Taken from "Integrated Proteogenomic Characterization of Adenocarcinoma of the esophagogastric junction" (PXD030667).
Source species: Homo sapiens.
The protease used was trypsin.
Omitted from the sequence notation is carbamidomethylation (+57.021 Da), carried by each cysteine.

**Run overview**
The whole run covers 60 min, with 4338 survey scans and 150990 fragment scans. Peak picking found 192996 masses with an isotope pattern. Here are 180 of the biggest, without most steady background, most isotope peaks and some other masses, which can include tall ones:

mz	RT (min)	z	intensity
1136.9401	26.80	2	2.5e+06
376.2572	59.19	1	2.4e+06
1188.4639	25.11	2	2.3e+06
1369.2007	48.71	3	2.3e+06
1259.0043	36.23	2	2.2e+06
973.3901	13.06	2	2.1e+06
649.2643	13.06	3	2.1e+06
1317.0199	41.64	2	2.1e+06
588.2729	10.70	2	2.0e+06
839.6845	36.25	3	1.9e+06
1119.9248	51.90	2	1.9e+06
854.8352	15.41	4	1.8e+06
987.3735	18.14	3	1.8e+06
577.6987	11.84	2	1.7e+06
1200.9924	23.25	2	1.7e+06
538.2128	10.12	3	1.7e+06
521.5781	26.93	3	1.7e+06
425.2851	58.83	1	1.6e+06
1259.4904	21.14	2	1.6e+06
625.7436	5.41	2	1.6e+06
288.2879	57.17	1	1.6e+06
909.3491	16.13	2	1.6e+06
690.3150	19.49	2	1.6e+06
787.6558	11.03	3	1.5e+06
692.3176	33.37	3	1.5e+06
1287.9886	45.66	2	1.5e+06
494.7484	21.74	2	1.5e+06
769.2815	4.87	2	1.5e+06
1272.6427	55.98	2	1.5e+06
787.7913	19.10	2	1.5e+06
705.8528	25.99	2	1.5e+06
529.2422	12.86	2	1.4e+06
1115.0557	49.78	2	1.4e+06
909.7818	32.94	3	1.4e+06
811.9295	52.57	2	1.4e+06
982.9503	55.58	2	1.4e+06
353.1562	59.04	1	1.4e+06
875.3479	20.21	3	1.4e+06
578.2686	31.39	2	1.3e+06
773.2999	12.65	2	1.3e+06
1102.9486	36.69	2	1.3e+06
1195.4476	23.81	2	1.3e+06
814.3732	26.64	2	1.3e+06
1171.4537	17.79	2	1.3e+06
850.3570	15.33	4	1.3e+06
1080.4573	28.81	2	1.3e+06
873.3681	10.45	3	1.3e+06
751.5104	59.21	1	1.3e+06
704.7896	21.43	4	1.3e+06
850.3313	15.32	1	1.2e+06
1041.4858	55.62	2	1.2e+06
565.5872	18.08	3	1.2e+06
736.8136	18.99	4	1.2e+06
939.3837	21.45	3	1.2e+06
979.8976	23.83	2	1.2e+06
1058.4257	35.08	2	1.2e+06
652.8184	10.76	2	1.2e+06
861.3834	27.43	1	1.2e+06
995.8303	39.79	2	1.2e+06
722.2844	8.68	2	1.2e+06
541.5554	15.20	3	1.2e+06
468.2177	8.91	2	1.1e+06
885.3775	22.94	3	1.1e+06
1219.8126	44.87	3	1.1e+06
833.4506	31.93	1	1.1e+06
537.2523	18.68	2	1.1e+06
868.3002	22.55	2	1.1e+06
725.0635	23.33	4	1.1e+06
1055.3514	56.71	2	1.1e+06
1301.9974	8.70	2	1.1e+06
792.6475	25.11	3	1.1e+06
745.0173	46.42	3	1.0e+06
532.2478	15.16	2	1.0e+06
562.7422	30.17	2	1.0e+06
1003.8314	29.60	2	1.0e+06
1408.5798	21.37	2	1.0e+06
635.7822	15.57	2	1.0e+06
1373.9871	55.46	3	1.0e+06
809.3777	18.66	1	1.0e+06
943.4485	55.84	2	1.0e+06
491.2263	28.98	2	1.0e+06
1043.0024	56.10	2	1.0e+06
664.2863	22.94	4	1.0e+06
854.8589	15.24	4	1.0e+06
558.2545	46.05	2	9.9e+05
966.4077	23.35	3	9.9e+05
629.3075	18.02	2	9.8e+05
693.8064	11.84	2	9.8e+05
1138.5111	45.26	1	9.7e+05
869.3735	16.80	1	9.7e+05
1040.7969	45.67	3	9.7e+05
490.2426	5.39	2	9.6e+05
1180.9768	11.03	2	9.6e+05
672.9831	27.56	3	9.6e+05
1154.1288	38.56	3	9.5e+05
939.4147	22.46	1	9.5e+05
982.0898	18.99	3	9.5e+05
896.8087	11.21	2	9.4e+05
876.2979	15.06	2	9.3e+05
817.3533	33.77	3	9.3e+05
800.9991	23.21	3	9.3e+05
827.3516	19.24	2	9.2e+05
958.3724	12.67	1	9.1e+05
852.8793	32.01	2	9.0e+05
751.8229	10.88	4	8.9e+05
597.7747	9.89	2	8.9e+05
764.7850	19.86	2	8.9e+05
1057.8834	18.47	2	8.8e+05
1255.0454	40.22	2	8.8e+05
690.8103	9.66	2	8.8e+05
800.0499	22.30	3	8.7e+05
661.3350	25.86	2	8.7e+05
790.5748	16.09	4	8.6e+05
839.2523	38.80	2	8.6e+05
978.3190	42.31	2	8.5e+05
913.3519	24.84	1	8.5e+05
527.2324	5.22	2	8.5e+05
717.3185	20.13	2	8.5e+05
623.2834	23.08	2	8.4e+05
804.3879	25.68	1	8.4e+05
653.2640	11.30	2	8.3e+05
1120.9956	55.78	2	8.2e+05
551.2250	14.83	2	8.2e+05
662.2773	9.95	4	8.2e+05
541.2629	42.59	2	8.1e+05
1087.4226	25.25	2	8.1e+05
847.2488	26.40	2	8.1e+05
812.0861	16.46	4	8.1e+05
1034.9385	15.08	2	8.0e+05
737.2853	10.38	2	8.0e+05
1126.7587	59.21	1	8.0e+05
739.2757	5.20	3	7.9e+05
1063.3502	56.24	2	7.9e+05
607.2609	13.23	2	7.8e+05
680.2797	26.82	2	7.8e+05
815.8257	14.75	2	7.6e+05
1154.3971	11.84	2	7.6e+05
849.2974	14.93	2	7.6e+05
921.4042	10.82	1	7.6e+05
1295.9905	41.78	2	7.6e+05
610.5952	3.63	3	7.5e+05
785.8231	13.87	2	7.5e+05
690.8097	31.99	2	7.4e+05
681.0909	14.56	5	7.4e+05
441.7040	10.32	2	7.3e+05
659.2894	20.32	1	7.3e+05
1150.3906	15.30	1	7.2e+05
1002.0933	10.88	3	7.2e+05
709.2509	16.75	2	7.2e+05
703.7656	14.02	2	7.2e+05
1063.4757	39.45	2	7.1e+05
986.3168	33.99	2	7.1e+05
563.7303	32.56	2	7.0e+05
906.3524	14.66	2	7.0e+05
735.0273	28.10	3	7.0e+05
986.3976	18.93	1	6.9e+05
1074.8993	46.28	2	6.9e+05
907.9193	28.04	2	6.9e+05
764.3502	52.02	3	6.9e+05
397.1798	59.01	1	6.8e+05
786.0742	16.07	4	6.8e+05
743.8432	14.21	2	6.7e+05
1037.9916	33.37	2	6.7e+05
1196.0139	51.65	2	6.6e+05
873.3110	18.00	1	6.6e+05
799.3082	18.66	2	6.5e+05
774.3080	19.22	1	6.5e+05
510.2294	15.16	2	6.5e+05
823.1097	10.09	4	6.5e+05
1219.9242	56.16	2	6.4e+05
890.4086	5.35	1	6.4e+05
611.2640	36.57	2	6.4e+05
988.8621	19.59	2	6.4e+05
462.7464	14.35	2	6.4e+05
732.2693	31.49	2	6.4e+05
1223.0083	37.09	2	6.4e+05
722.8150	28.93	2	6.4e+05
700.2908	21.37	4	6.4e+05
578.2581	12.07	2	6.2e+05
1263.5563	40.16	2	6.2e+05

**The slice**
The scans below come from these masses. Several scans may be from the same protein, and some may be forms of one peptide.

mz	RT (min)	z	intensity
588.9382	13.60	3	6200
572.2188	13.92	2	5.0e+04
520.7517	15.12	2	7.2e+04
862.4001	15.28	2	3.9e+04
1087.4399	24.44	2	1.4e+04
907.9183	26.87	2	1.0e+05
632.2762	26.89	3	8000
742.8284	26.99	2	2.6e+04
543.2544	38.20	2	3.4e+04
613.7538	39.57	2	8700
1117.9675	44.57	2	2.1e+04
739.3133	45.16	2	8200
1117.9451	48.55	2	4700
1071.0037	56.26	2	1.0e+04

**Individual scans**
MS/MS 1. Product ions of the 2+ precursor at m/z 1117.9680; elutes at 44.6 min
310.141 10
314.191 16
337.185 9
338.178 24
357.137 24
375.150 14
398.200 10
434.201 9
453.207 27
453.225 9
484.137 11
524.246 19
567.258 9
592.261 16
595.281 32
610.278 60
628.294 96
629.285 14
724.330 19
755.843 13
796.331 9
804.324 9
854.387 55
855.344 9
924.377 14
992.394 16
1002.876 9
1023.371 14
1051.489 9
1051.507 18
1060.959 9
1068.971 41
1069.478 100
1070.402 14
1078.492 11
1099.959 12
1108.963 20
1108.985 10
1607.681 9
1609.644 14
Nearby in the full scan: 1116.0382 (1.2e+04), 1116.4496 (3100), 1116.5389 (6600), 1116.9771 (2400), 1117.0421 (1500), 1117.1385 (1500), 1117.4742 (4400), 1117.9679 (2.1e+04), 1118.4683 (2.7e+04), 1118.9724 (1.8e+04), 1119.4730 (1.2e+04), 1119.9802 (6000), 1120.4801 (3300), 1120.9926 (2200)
Ion assignments: y2 +YR 338.178 | y3 +D 453.207 | y4 +A 524.246 | y5 +A 595.281 | y6 +E 724.330 | y13^2 804.324 | b5 398.200 | b7 +TE 628.294 | b9 +PE 854.387 | y8-H3PO4 924.377 | b7-H2O 610.278 | precursor-H3PO4^2 1068.971 | precursor-H2O^2 1108.963 | SGTE internal 375.150 | precursor-H3PO4^2 isotope 1069.478
Interpretation: GPVSGTEPEPVYS[+79.9663]MEAADYR, probability 90%
Source protein: Src substrate cortactin (CTTN, Q14247)

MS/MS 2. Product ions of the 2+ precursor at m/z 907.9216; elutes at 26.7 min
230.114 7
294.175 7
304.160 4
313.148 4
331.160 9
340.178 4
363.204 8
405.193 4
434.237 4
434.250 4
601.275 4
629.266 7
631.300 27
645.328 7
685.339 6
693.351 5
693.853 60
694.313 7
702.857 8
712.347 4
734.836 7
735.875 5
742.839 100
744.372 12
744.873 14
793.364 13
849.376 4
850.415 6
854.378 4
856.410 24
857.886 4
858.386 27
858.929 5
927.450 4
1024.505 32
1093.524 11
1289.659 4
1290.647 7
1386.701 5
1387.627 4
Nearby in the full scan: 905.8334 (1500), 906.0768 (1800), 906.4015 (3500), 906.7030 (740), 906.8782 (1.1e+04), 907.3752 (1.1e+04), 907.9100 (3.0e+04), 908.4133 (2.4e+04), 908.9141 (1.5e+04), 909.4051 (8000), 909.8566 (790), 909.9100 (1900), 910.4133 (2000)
Ion assignments: y2 +ER 304.160 | y5 +PTE 631.300 | y7 +PQ 856.410 | y8 +A 927.450 | y9 +P 1024.505 | y12 +PVS[+79.9663] 1387.627 | y12^2 694.313 | y13^2 +P 742.839 | y14^2 +T 793.364 | b2 +TQ 230.114 | b3 +T 331.160 | y10-H3PO4 1093.524 | y12-H3PO4 1289.659 | y12-H3PO4^2 645.328 | y13-H3PO4 1386.701 | y13-H3PO4^2 693.853 | y14-H3PO4^2 744.372 | b3-H2O 313.148 | b7-H3PO4 693.351 | precursor-H3PO4^2 858.929 | PPVS[+79.9663]PA internal 629.266 | y14-H3PO4^2 isotope 744.873
Interpretation: TQTPPVS[+79.9663]PAPQPTEER, probability 99%
Source protein: Src substrate cortactin (CTTN, Q14247)

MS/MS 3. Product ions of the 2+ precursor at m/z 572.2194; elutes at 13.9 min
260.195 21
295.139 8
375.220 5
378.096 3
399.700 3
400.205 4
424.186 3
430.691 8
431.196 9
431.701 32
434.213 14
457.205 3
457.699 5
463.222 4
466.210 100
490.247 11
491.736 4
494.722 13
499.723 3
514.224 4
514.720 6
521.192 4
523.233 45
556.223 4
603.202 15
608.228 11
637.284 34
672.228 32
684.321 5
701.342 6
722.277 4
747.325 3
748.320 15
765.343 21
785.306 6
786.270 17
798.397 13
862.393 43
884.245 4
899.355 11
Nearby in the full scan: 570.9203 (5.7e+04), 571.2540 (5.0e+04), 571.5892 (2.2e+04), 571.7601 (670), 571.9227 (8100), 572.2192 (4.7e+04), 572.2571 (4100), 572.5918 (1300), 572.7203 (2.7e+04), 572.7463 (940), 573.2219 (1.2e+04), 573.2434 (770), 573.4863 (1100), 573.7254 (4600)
Ion assignments: y2 +IK 260.195 | y3 +D 375.220 | y4 +D 490.247 | y5 +M[+15.9949] 637.284 | y6 +Q 765.343 | y7 +P 862.393 | y7^2 431.701 | b8 884.245 | y6-CH4SO 701.342 | y6-H2O 747.325 | y6-NH3 748.320 | y7-CH4SO 798.397 | y7-CH4SO^2 399.700 | y8-H3PO4^2 466.210 | y9-H3PO4^2 494.722 | b6-H3PO4 556.223 | b8-H3PO4 786.270 | b9-H3PO4 899.355 | precursor-H3PO4^2 523.233 | M[+15.9949]DD internal 378.096 | PQM[+15.9949]DD internal 603.202
Interpretation: GGS[+79.9663]PQM[+15.9949]DDIK, probability 99%
Source protein: Translation initiation factor eIF2B subunit epsilon (EIF2B5, Q13144)

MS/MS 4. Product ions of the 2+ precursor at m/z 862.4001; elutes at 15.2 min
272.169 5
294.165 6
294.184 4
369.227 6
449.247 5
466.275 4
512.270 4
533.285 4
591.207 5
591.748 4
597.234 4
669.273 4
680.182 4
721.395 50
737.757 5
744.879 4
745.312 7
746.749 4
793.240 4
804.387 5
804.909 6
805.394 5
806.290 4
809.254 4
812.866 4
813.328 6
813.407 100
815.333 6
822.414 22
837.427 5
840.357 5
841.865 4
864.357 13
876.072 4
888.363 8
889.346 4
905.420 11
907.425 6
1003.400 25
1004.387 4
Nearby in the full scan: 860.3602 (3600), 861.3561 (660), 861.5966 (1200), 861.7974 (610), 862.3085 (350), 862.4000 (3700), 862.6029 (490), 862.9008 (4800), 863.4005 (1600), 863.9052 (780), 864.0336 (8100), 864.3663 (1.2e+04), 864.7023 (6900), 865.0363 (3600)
Ion assignments: y2 +PR 272.169 | y3 +P 369.227 | y4 +P 466.275 | y7 +GPT 721.395 | b2 +RH 294.165 | b7 888.363 | b8 +N[+0.9840] 1003.400 | y4-NH3 449.247 | b8-H3PO4 905.420 | b12-H2O^2 669.273 | precursor-H3PO4^2 813.407
Interpretation: RHS[+79.9663]EQVAN[+0.9840]GPTPPPR, probability 80%
Source protein: Protein FAM83G (FAM83G, A6ND36), if the peptide is right

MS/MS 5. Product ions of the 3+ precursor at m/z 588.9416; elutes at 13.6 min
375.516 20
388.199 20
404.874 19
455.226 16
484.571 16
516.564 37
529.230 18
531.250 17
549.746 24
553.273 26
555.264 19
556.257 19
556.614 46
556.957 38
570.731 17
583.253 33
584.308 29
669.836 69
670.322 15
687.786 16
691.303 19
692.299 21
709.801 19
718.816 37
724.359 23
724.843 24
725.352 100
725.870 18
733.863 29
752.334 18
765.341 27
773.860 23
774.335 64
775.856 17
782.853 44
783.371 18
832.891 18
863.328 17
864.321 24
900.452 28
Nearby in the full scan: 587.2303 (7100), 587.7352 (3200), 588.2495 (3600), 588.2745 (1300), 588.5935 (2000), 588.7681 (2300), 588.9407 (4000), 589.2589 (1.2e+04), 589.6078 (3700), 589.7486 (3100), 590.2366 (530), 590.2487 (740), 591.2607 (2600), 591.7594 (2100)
Ion assignments: y12^2 718.816 | y13^2 +Q 782.853 | y14^3 +V 555.264 | y12-H3PO4^2 669.836 | y13-H3PO4^2 733.863 | y13-H2O^2 773.860 | y13-NH3^2 774.335 | b5-H3PO4 455.226
Interpretation: TVQGS[+79.9663]GHQEHINIHK, probability 60%
Source protein: Src substrate cortactin (CTTN, Q14247), if the peptide is right

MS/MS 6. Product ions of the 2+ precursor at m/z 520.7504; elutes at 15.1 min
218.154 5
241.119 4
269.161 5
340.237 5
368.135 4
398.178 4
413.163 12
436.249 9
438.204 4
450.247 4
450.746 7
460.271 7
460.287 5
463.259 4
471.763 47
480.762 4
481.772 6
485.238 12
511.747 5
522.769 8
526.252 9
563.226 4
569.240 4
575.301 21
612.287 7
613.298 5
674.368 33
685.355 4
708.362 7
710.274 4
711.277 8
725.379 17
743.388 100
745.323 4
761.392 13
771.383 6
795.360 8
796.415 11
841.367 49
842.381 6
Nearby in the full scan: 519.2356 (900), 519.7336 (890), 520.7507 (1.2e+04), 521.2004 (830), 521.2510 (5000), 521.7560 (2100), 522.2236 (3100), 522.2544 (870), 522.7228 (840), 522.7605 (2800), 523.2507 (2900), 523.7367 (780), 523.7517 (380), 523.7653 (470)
Ion assignments: y4 460.271 | y5 +D 575.301 | y6 +V 674.368 | y7 +S[+79.9663] 841.367 | y8^2 +K 485.238 | b6 710.274 | y7-H3PO4 743.388 | y8-H3PO4^2 436.249 | b3-H3PO4 269.161 | b5-H2O 563.226 | b7-H3PO4 725.379 | b8-H3PO4 796.415 | precursor-H3PO4^2 471.763 | precursor-H2O^2 511.747
Interpretation: AKS[+79.9663]VDEIAK, probability 99%
Source protein: Protein FAM83G (FAM83G, A6ND36)

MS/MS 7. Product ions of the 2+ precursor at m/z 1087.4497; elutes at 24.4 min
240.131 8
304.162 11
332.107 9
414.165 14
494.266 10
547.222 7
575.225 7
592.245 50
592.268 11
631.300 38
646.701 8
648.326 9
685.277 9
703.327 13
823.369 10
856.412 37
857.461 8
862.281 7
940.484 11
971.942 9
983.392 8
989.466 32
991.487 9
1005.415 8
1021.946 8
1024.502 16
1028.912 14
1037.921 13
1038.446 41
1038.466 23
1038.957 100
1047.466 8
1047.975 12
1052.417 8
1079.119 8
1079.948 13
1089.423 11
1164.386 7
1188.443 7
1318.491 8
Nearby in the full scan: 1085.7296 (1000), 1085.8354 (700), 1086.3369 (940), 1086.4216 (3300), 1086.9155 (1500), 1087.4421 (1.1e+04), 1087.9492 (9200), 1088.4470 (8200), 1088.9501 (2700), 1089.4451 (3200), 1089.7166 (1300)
Compared with scan 2, this peptide measures about 359.06 Da heavier. Recurring here: scan 2's y2, y5, y7 and y9.
Ion assignments: y2 +ER 304.162 | y5 +PTE 631.300 | y7 +PQ 856.412 | y9 +PA 1024.502 | b8 983.392 | b11 +S[+79.9663]PA 1318.491 | b5-H3PO4 592.245 | b9-H3PO4 1052.417 | precursor-H3PO4^2 1038.466
Interpretation: AKT[+79.9663]QT[+79.9663]PPVS[+79.9663]PAPQPTEER, probability 85%
Source protein: Src substrate cortactin (CTTN, Q14247)

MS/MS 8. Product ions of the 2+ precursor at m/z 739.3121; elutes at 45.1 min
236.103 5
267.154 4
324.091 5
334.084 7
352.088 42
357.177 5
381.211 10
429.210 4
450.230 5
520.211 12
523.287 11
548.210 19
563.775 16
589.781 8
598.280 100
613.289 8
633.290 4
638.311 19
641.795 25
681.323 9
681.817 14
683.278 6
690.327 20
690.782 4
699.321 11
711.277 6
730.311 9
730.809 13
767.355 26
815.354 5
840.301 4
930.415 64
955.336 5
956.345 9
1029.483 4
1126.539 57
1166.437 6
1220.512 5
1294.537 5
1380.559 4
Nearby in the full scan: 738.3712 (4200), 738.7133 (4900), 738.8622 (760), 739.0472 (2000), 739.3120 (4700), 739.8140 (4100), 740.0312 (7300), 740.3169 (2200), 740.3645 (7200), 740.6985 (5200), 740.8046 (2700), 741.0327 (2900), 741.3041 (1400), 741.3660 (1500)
Ion assignments: y3 +SFK 381.211 | y5 +AA 523.287 | y6 +D 638.311 | y7 +E 767.355 | y8 +Y 930.415 | y9 +V 1029.483 | y10 +P 1126.539 | y10^2 563.775 | y12 +SS[+79.9663] 1380.559 | y12^2 690.782 | b3 +PSS[+79.9663] 352.088 | b5 +PV 548.210 | b6 +Y 711.277 | b7 +E 840.301 | b8 +D 955.336 | y11-H3PO4^2 598.280 | y12-H3PO4^2 641.795 | b3-H2O 334.084 | b5-H3PO4 450.230 | b6-H3PO4 613.289 | b11-H2O 1166.437 | a3 324.091 | a5 520.211 | a6 683.278 | precursor-H3PO4^2 690.327 | precursor-H2O^2 730.311 | precursor-NH3^2 730.809
Interpretation: PSS[+79.9663]PVYEDAASFK, probability 98%
Source protein: Src substrate cortactin (CTTN, Q14247)

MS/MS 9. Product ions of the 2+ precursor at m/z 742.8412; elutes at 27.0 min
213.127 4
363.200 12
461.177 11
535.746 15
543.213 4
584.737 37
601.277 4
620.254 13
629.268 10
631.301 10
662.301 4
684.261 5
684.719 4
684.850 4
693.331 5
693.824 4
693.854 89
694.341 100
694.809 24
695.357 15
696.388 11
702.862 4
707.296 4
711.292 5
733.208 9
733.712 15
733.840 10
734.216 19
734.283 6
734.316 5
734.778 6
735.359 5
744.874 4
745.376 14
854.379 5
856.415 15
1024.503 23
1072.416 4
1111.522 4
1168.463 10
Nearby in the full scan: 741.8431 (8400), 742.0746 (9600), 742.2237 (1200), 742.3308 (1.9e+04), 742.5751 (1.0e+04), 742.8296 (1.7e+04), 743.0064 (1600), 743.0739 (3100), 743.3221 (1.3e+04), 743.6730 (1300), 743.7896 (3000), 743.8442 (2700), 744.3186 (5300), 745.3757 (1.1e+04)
Against scan 2, this peptide measures about 330.16 Da lighter. Shared peaks include scan 2's y5, y7 and y9.
Ion assignments: y5 631.301 | y7 +PQ 856.415 | y9 +PA 1024.503 | b4 461.177 | b6 +PA 629.268 | b8 +PQ 854.379 | b4-H3PO4 363.200 | a6 601.277 | precursor-H3PO4^2 693.854 | precursor-H2O^2 733.840
Interpretation: PPVS[+79.9663]PAPQPTEER, probability 50%
Source protein: Src substrate cortactin (CTTN, Q14247), if the peptide is right

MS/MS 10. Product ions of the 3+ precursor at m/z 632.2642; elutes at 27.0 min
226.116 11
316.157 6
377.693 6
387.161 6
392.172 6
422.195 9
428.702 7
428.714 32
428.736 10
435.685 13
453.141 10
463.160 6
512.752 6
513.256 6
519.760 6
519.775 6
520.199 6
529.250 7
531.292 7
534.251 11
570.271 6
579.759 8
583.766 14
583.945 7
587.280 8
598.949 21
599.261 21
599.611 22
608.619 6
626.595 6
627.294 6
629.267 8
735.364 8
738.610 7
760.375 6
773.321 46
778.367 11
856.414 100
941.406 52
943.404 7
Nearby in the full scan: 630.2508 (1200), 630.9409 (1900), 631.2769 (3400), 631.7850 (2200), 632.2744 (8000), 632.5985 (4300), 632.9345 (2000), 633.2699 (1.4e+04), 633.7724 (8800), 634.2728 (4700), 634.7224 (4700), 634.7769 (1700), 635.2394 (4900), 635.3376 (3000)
Ion assignments: y4 534.251 | y5^2 +P 316.157 | y7 +PQ 856.414 | y7^2 428.714 | y9^2 +PA 512.752 | y14^3 529.250 | b7-H3PO4 773.321 | b9-H3PO4 941.406 | precursor-H3PO4^3 599.611 | precursor-NH3^3 626.595 | PQ internal 226.116 | PPVS[+79.9663]PA internal 629.267 | y9^2 isotope 513.256
Interpretation: T[+79.9663]QTPPVS[+79.9663]PAPQPTEER, probability 40%; else TQT[+79.9663]PPVS[+79.9663]PAPQPTEER, probability 30%; else T[+79.9663]QT[+79.9663]PPVSPAPQPTEER, probability 20%
The site of the modification is ambiguous.
Source protein: Src substrate cortactin (CTTN, Q14247)

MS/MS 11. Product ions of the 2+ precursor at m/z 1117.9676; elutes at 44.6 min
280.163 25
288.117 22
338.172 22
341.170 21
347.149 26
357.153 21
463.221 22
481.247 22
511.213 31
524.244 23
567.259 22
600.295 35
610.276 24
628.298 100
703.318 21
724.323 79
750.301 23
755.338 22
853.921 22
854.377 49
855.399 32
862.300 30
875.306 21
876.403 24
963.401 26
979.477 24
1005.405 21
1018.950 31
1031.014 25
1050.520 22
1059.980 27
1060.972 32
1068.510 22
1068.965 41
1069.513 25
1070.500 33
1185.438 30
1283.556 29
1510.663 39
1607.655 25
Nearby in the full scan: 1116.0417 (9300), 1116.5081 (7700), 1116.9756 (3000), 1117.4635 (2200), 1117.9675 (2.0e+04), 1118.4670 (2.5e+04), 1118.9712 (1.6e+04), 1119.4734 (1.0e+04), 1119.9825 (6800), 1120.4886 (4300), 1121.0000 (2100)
Ion assignments: y4 524.244 | y6 +EA 724.323 | y9 +Y[+79.9663]SM 1185.438 | y13 1607.655 | b7 628.298 | b9 +PE 854.377 | b11 +PV 1050.520 | b6-H2O 481.247 | b7-H2O 610.276
Interpretation: GPVSGTEPEPVY[+79.9663]SMEAADYR, probability 45%; else GPVSGTEPEPVYS[+79.9663]MEAADYR, probability 40%
The site of the modification is ambiguous.
Source protein: Src substrate cortactin (CTTN, Q14247)

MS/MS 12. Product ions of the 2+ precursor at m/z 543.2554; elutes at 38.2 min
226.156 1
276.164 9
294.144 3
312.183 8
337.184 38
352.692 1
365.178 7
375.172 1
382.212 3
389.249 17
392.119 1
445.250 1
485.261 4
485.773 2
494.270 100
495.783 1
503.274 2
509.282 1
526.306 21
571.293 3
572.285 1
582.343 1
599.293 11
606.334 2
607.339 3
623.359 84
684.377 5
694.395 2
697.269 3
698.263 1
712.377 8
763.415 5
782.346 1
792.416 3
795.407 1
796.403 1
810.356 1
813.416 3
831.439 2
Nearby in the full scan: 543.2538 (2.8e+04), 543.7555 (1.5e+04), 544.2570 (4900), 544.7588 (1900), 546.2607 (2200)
Ion assignments: y2 +TR 276.164 | y3 +I 389.249 | y4 +H 526.306 | y5 +P 623.359 | y5^2 312.183 | y6 +A 694.395 | b3 +[-17.0265]-QLS[+79.9663] 392.119 | b6 +APH 697.269 | b7 +I 810.356 | y4-NH3 509.282 | y5-NH3 606.334 | y7-H3PO4 763.415 | y7-H3PO4^2 382.212 | b3-H3PO4 294.144 | b4-H3PO4 365.178 | b6-H3PO4 599.293 | b7-H3PO4 712.377 | b8-H3PO4 813.416 | precursor-H3PO4^2 494.270
Interpretation: [-17.0265]-QLS[+79.9663]APHITR, probability 99%
Source protein: Protein FAM83G (FAM83G, A6ND36)

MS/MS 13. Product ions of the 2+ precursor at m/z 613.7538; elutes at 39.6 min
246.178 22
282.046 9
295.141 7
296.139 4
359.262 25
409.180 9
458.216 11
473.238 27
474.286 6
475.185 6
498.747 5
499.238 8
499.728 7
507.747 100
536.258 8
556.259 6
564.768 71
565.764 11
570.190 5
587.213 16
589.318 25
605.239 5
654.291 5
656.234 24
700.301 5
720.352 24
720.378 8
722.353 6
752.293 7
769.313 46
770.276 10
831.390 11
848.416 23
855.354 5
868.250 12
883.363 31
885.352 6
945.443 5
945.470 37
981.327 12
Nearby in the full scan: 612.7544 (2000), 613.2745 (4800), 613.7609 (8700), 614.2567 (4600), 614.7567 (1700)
Against scan 3, the neutral mass is about 83.07 Da heavier. Shifted by that mass, divided by the ion's charge: that scan's y5 to 720.352 (y6 here), y6 to 848.416 (y7 here), y7 to 945.470 (y8 here), y7^2 to 473.238 (y8^2 here).
Ion assignments: y2 +KV 246.178 | y3 +I 359.262 | y4 +D 474.286 | y5 +D 589.318 | y6 +M 720.352 | y7 +Q 848.416 | y8 +P 945.470 | y8^2 473.238 | b3 +GGS[+79.9663] 282.046 | b8 868.250 | b9 +I 981.327 | y7-NH3 831.390 | y9-H3PO4^2 507.747 | y10-H3PO4^2 536.258 | b5-H3PO4 409.180 | b8-H3PO4 770.276 | b9-H3PO4 883.363 | precursor-H3PO4^2 564.768 | precursor-NH3^2 605.239 | MDDI internal 475.185
Interpretation: GGS[+79.9663]PQMDDIKV, probability 99%
Source protein: Translation initiation factor eIF2B subunit epsilon (EIF2B5, Q13144)

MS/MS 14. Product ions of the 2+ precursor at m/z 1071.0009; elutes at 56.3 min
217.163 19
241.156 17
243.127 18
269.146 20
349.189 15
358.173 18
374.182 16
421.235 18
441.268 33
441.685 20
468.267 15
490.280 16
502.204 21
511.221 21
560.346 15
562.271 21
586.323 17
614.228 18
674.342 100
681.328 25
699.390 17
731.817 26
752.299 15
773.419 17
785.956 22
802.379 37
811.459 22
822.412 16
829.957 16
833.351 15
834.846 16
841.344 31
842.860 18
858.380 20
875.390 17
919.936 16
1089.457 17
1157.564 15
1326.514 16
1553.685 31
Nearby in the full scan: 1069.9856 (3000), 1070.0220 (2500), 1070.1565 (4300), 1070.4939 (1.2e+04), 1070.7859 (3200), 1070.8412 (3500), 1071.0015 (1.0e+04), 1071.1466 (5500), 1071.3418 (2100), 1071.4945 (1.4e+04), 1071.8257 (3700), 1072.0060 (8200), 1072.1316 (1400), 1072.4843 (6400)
Ion assignments: y3 +SSR 349.189 | y6 +PLD 674.342 | y7 +S[+79.9663] 841.344 | y13 1553.685 | b4 441.268 | y8-H3PO4 858.380 | y11-NH3 1326.514
Interpretation: VVLEFPLQQMDS[+79.9663]PLDSSR, probability 80%
Source protein: Translation initiation factor eIF2B subunit epsilon (EIF2B5, Q13144), if the peptide is right

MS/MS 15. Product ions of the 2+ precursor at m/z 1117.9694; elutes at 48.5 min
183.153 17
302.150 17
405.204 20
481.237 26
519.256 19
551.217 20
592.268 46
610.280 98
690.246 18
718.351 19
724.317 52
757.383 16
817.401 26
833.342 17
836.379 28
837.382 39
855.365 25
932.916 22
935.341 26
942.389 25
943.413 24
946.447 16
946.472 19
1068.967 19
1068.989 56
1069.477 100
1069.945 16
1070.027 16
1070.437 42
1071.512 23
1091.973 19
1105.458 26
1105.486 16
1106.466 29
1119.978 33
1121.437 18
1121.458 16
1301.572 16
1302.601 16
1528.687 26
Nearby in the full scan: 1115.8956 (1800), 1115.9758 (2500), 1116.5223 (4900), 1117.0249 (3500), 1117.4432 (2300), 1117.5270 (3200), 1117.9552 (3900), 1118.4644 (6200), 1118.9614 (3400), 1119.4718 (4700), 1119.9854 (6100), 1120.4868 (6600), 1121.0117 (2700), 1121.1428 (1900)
Ion assignments: y6 724.317 | y7 +M 855.365 | y8 +S 942.389 | y9 +Y 1105.458 | y11 +PV 1301.572 | b6-H3PO4 481.237 | b7-H3PO4 610.280 | b7-H2O 690.246 | b9-H3PO4 836.379 | precursor-H3PO4^2 1068.989 | y9 isotope 1106.466
Interpretation: GPVS[+79.9663]GTEPEPVYSMEAADYR, probability 55%; else GPVSGT[+79.9663]EPEPVYSMEAADYR, probability 35%
The site of the modification is ambiguous.
Source protein: Src substrate cortactin (CTTN, Q14247)

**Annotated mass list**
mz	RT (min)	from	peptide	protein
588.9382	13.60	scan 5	TVQGS[+79.9663]GHQEHINIHK (uncertain)	CTTN, if the peptide is right
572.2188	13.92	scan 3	GGS[+79.9663]PQM[+15.9949]DDIK	EIF2B5
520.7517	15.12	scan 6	AKS[+79.9663]VDEIAK	FAM83G
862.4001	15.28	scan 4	RHS[+79.9663]EQVAN[+0.9840]GPTPPPR (uncertain)	FAM83G, if the peptide is right
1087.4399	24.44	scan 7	AKT[+79.9663]QT[+79.9663]PPVS[+79.9663]PAPQPTEER	CTTN
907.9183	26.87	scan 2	TQTPPVS[+79.9663]PAPQPTEER	CTTN
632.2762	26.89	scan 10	T[+79.9663]QTPPVS[+79.9663]PAPQPTEER (site uncertain)	CTTN
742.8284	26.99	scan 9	PPVS[+79.9663]PAPQPTEER (uncertain)	CTTN, if the peptide is right
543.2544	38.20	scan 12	[-17.0265]-QLS[+79.9663]APHITR	FAM83G
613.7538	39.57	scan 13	GGS[+79.9663]PQMDDIKV	EIF2B5
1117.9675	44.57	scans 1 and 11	GPVSGTEPEPVYS[+79.9663]MEAADYR	CTTN
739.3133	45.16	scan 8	PSS[+79.9663]PVYEDAASFK	CTTN
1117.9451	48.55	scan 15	GPVS[+79.9663]GTEPEPVYSMEAADYR (site uncertain)	CTTN
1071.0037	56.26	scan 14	VVLEFPLQQMDS[+79.9663]PLDSSR (uncertain)	EIF2B5, if the peptide is right

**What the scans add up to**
- Scans 1, 2, 7, 8, 10, 11 and 15: 4 peptides of Src substrate cortactin (CTTN, Q14247). These scans cover residues 397-414, 416-428 and 435-454 of its 550 residues. Scans 5 and 9 may belong here too.
- Scans 3 and 13: 2 peptides of Translation initiation factor eIF2B subunit epsilon (EIF2B5, Q13144). These scans cover residues 542-552 of its 721 residues. Scan 14 may belong here too.
- Scans 6 and 12: 2 peptides of Protein FAM83G (FAM83G, A6ND36). These scans cover residues 354-362 and 648-656 of its 823 residues. Scan 4 may belong here too.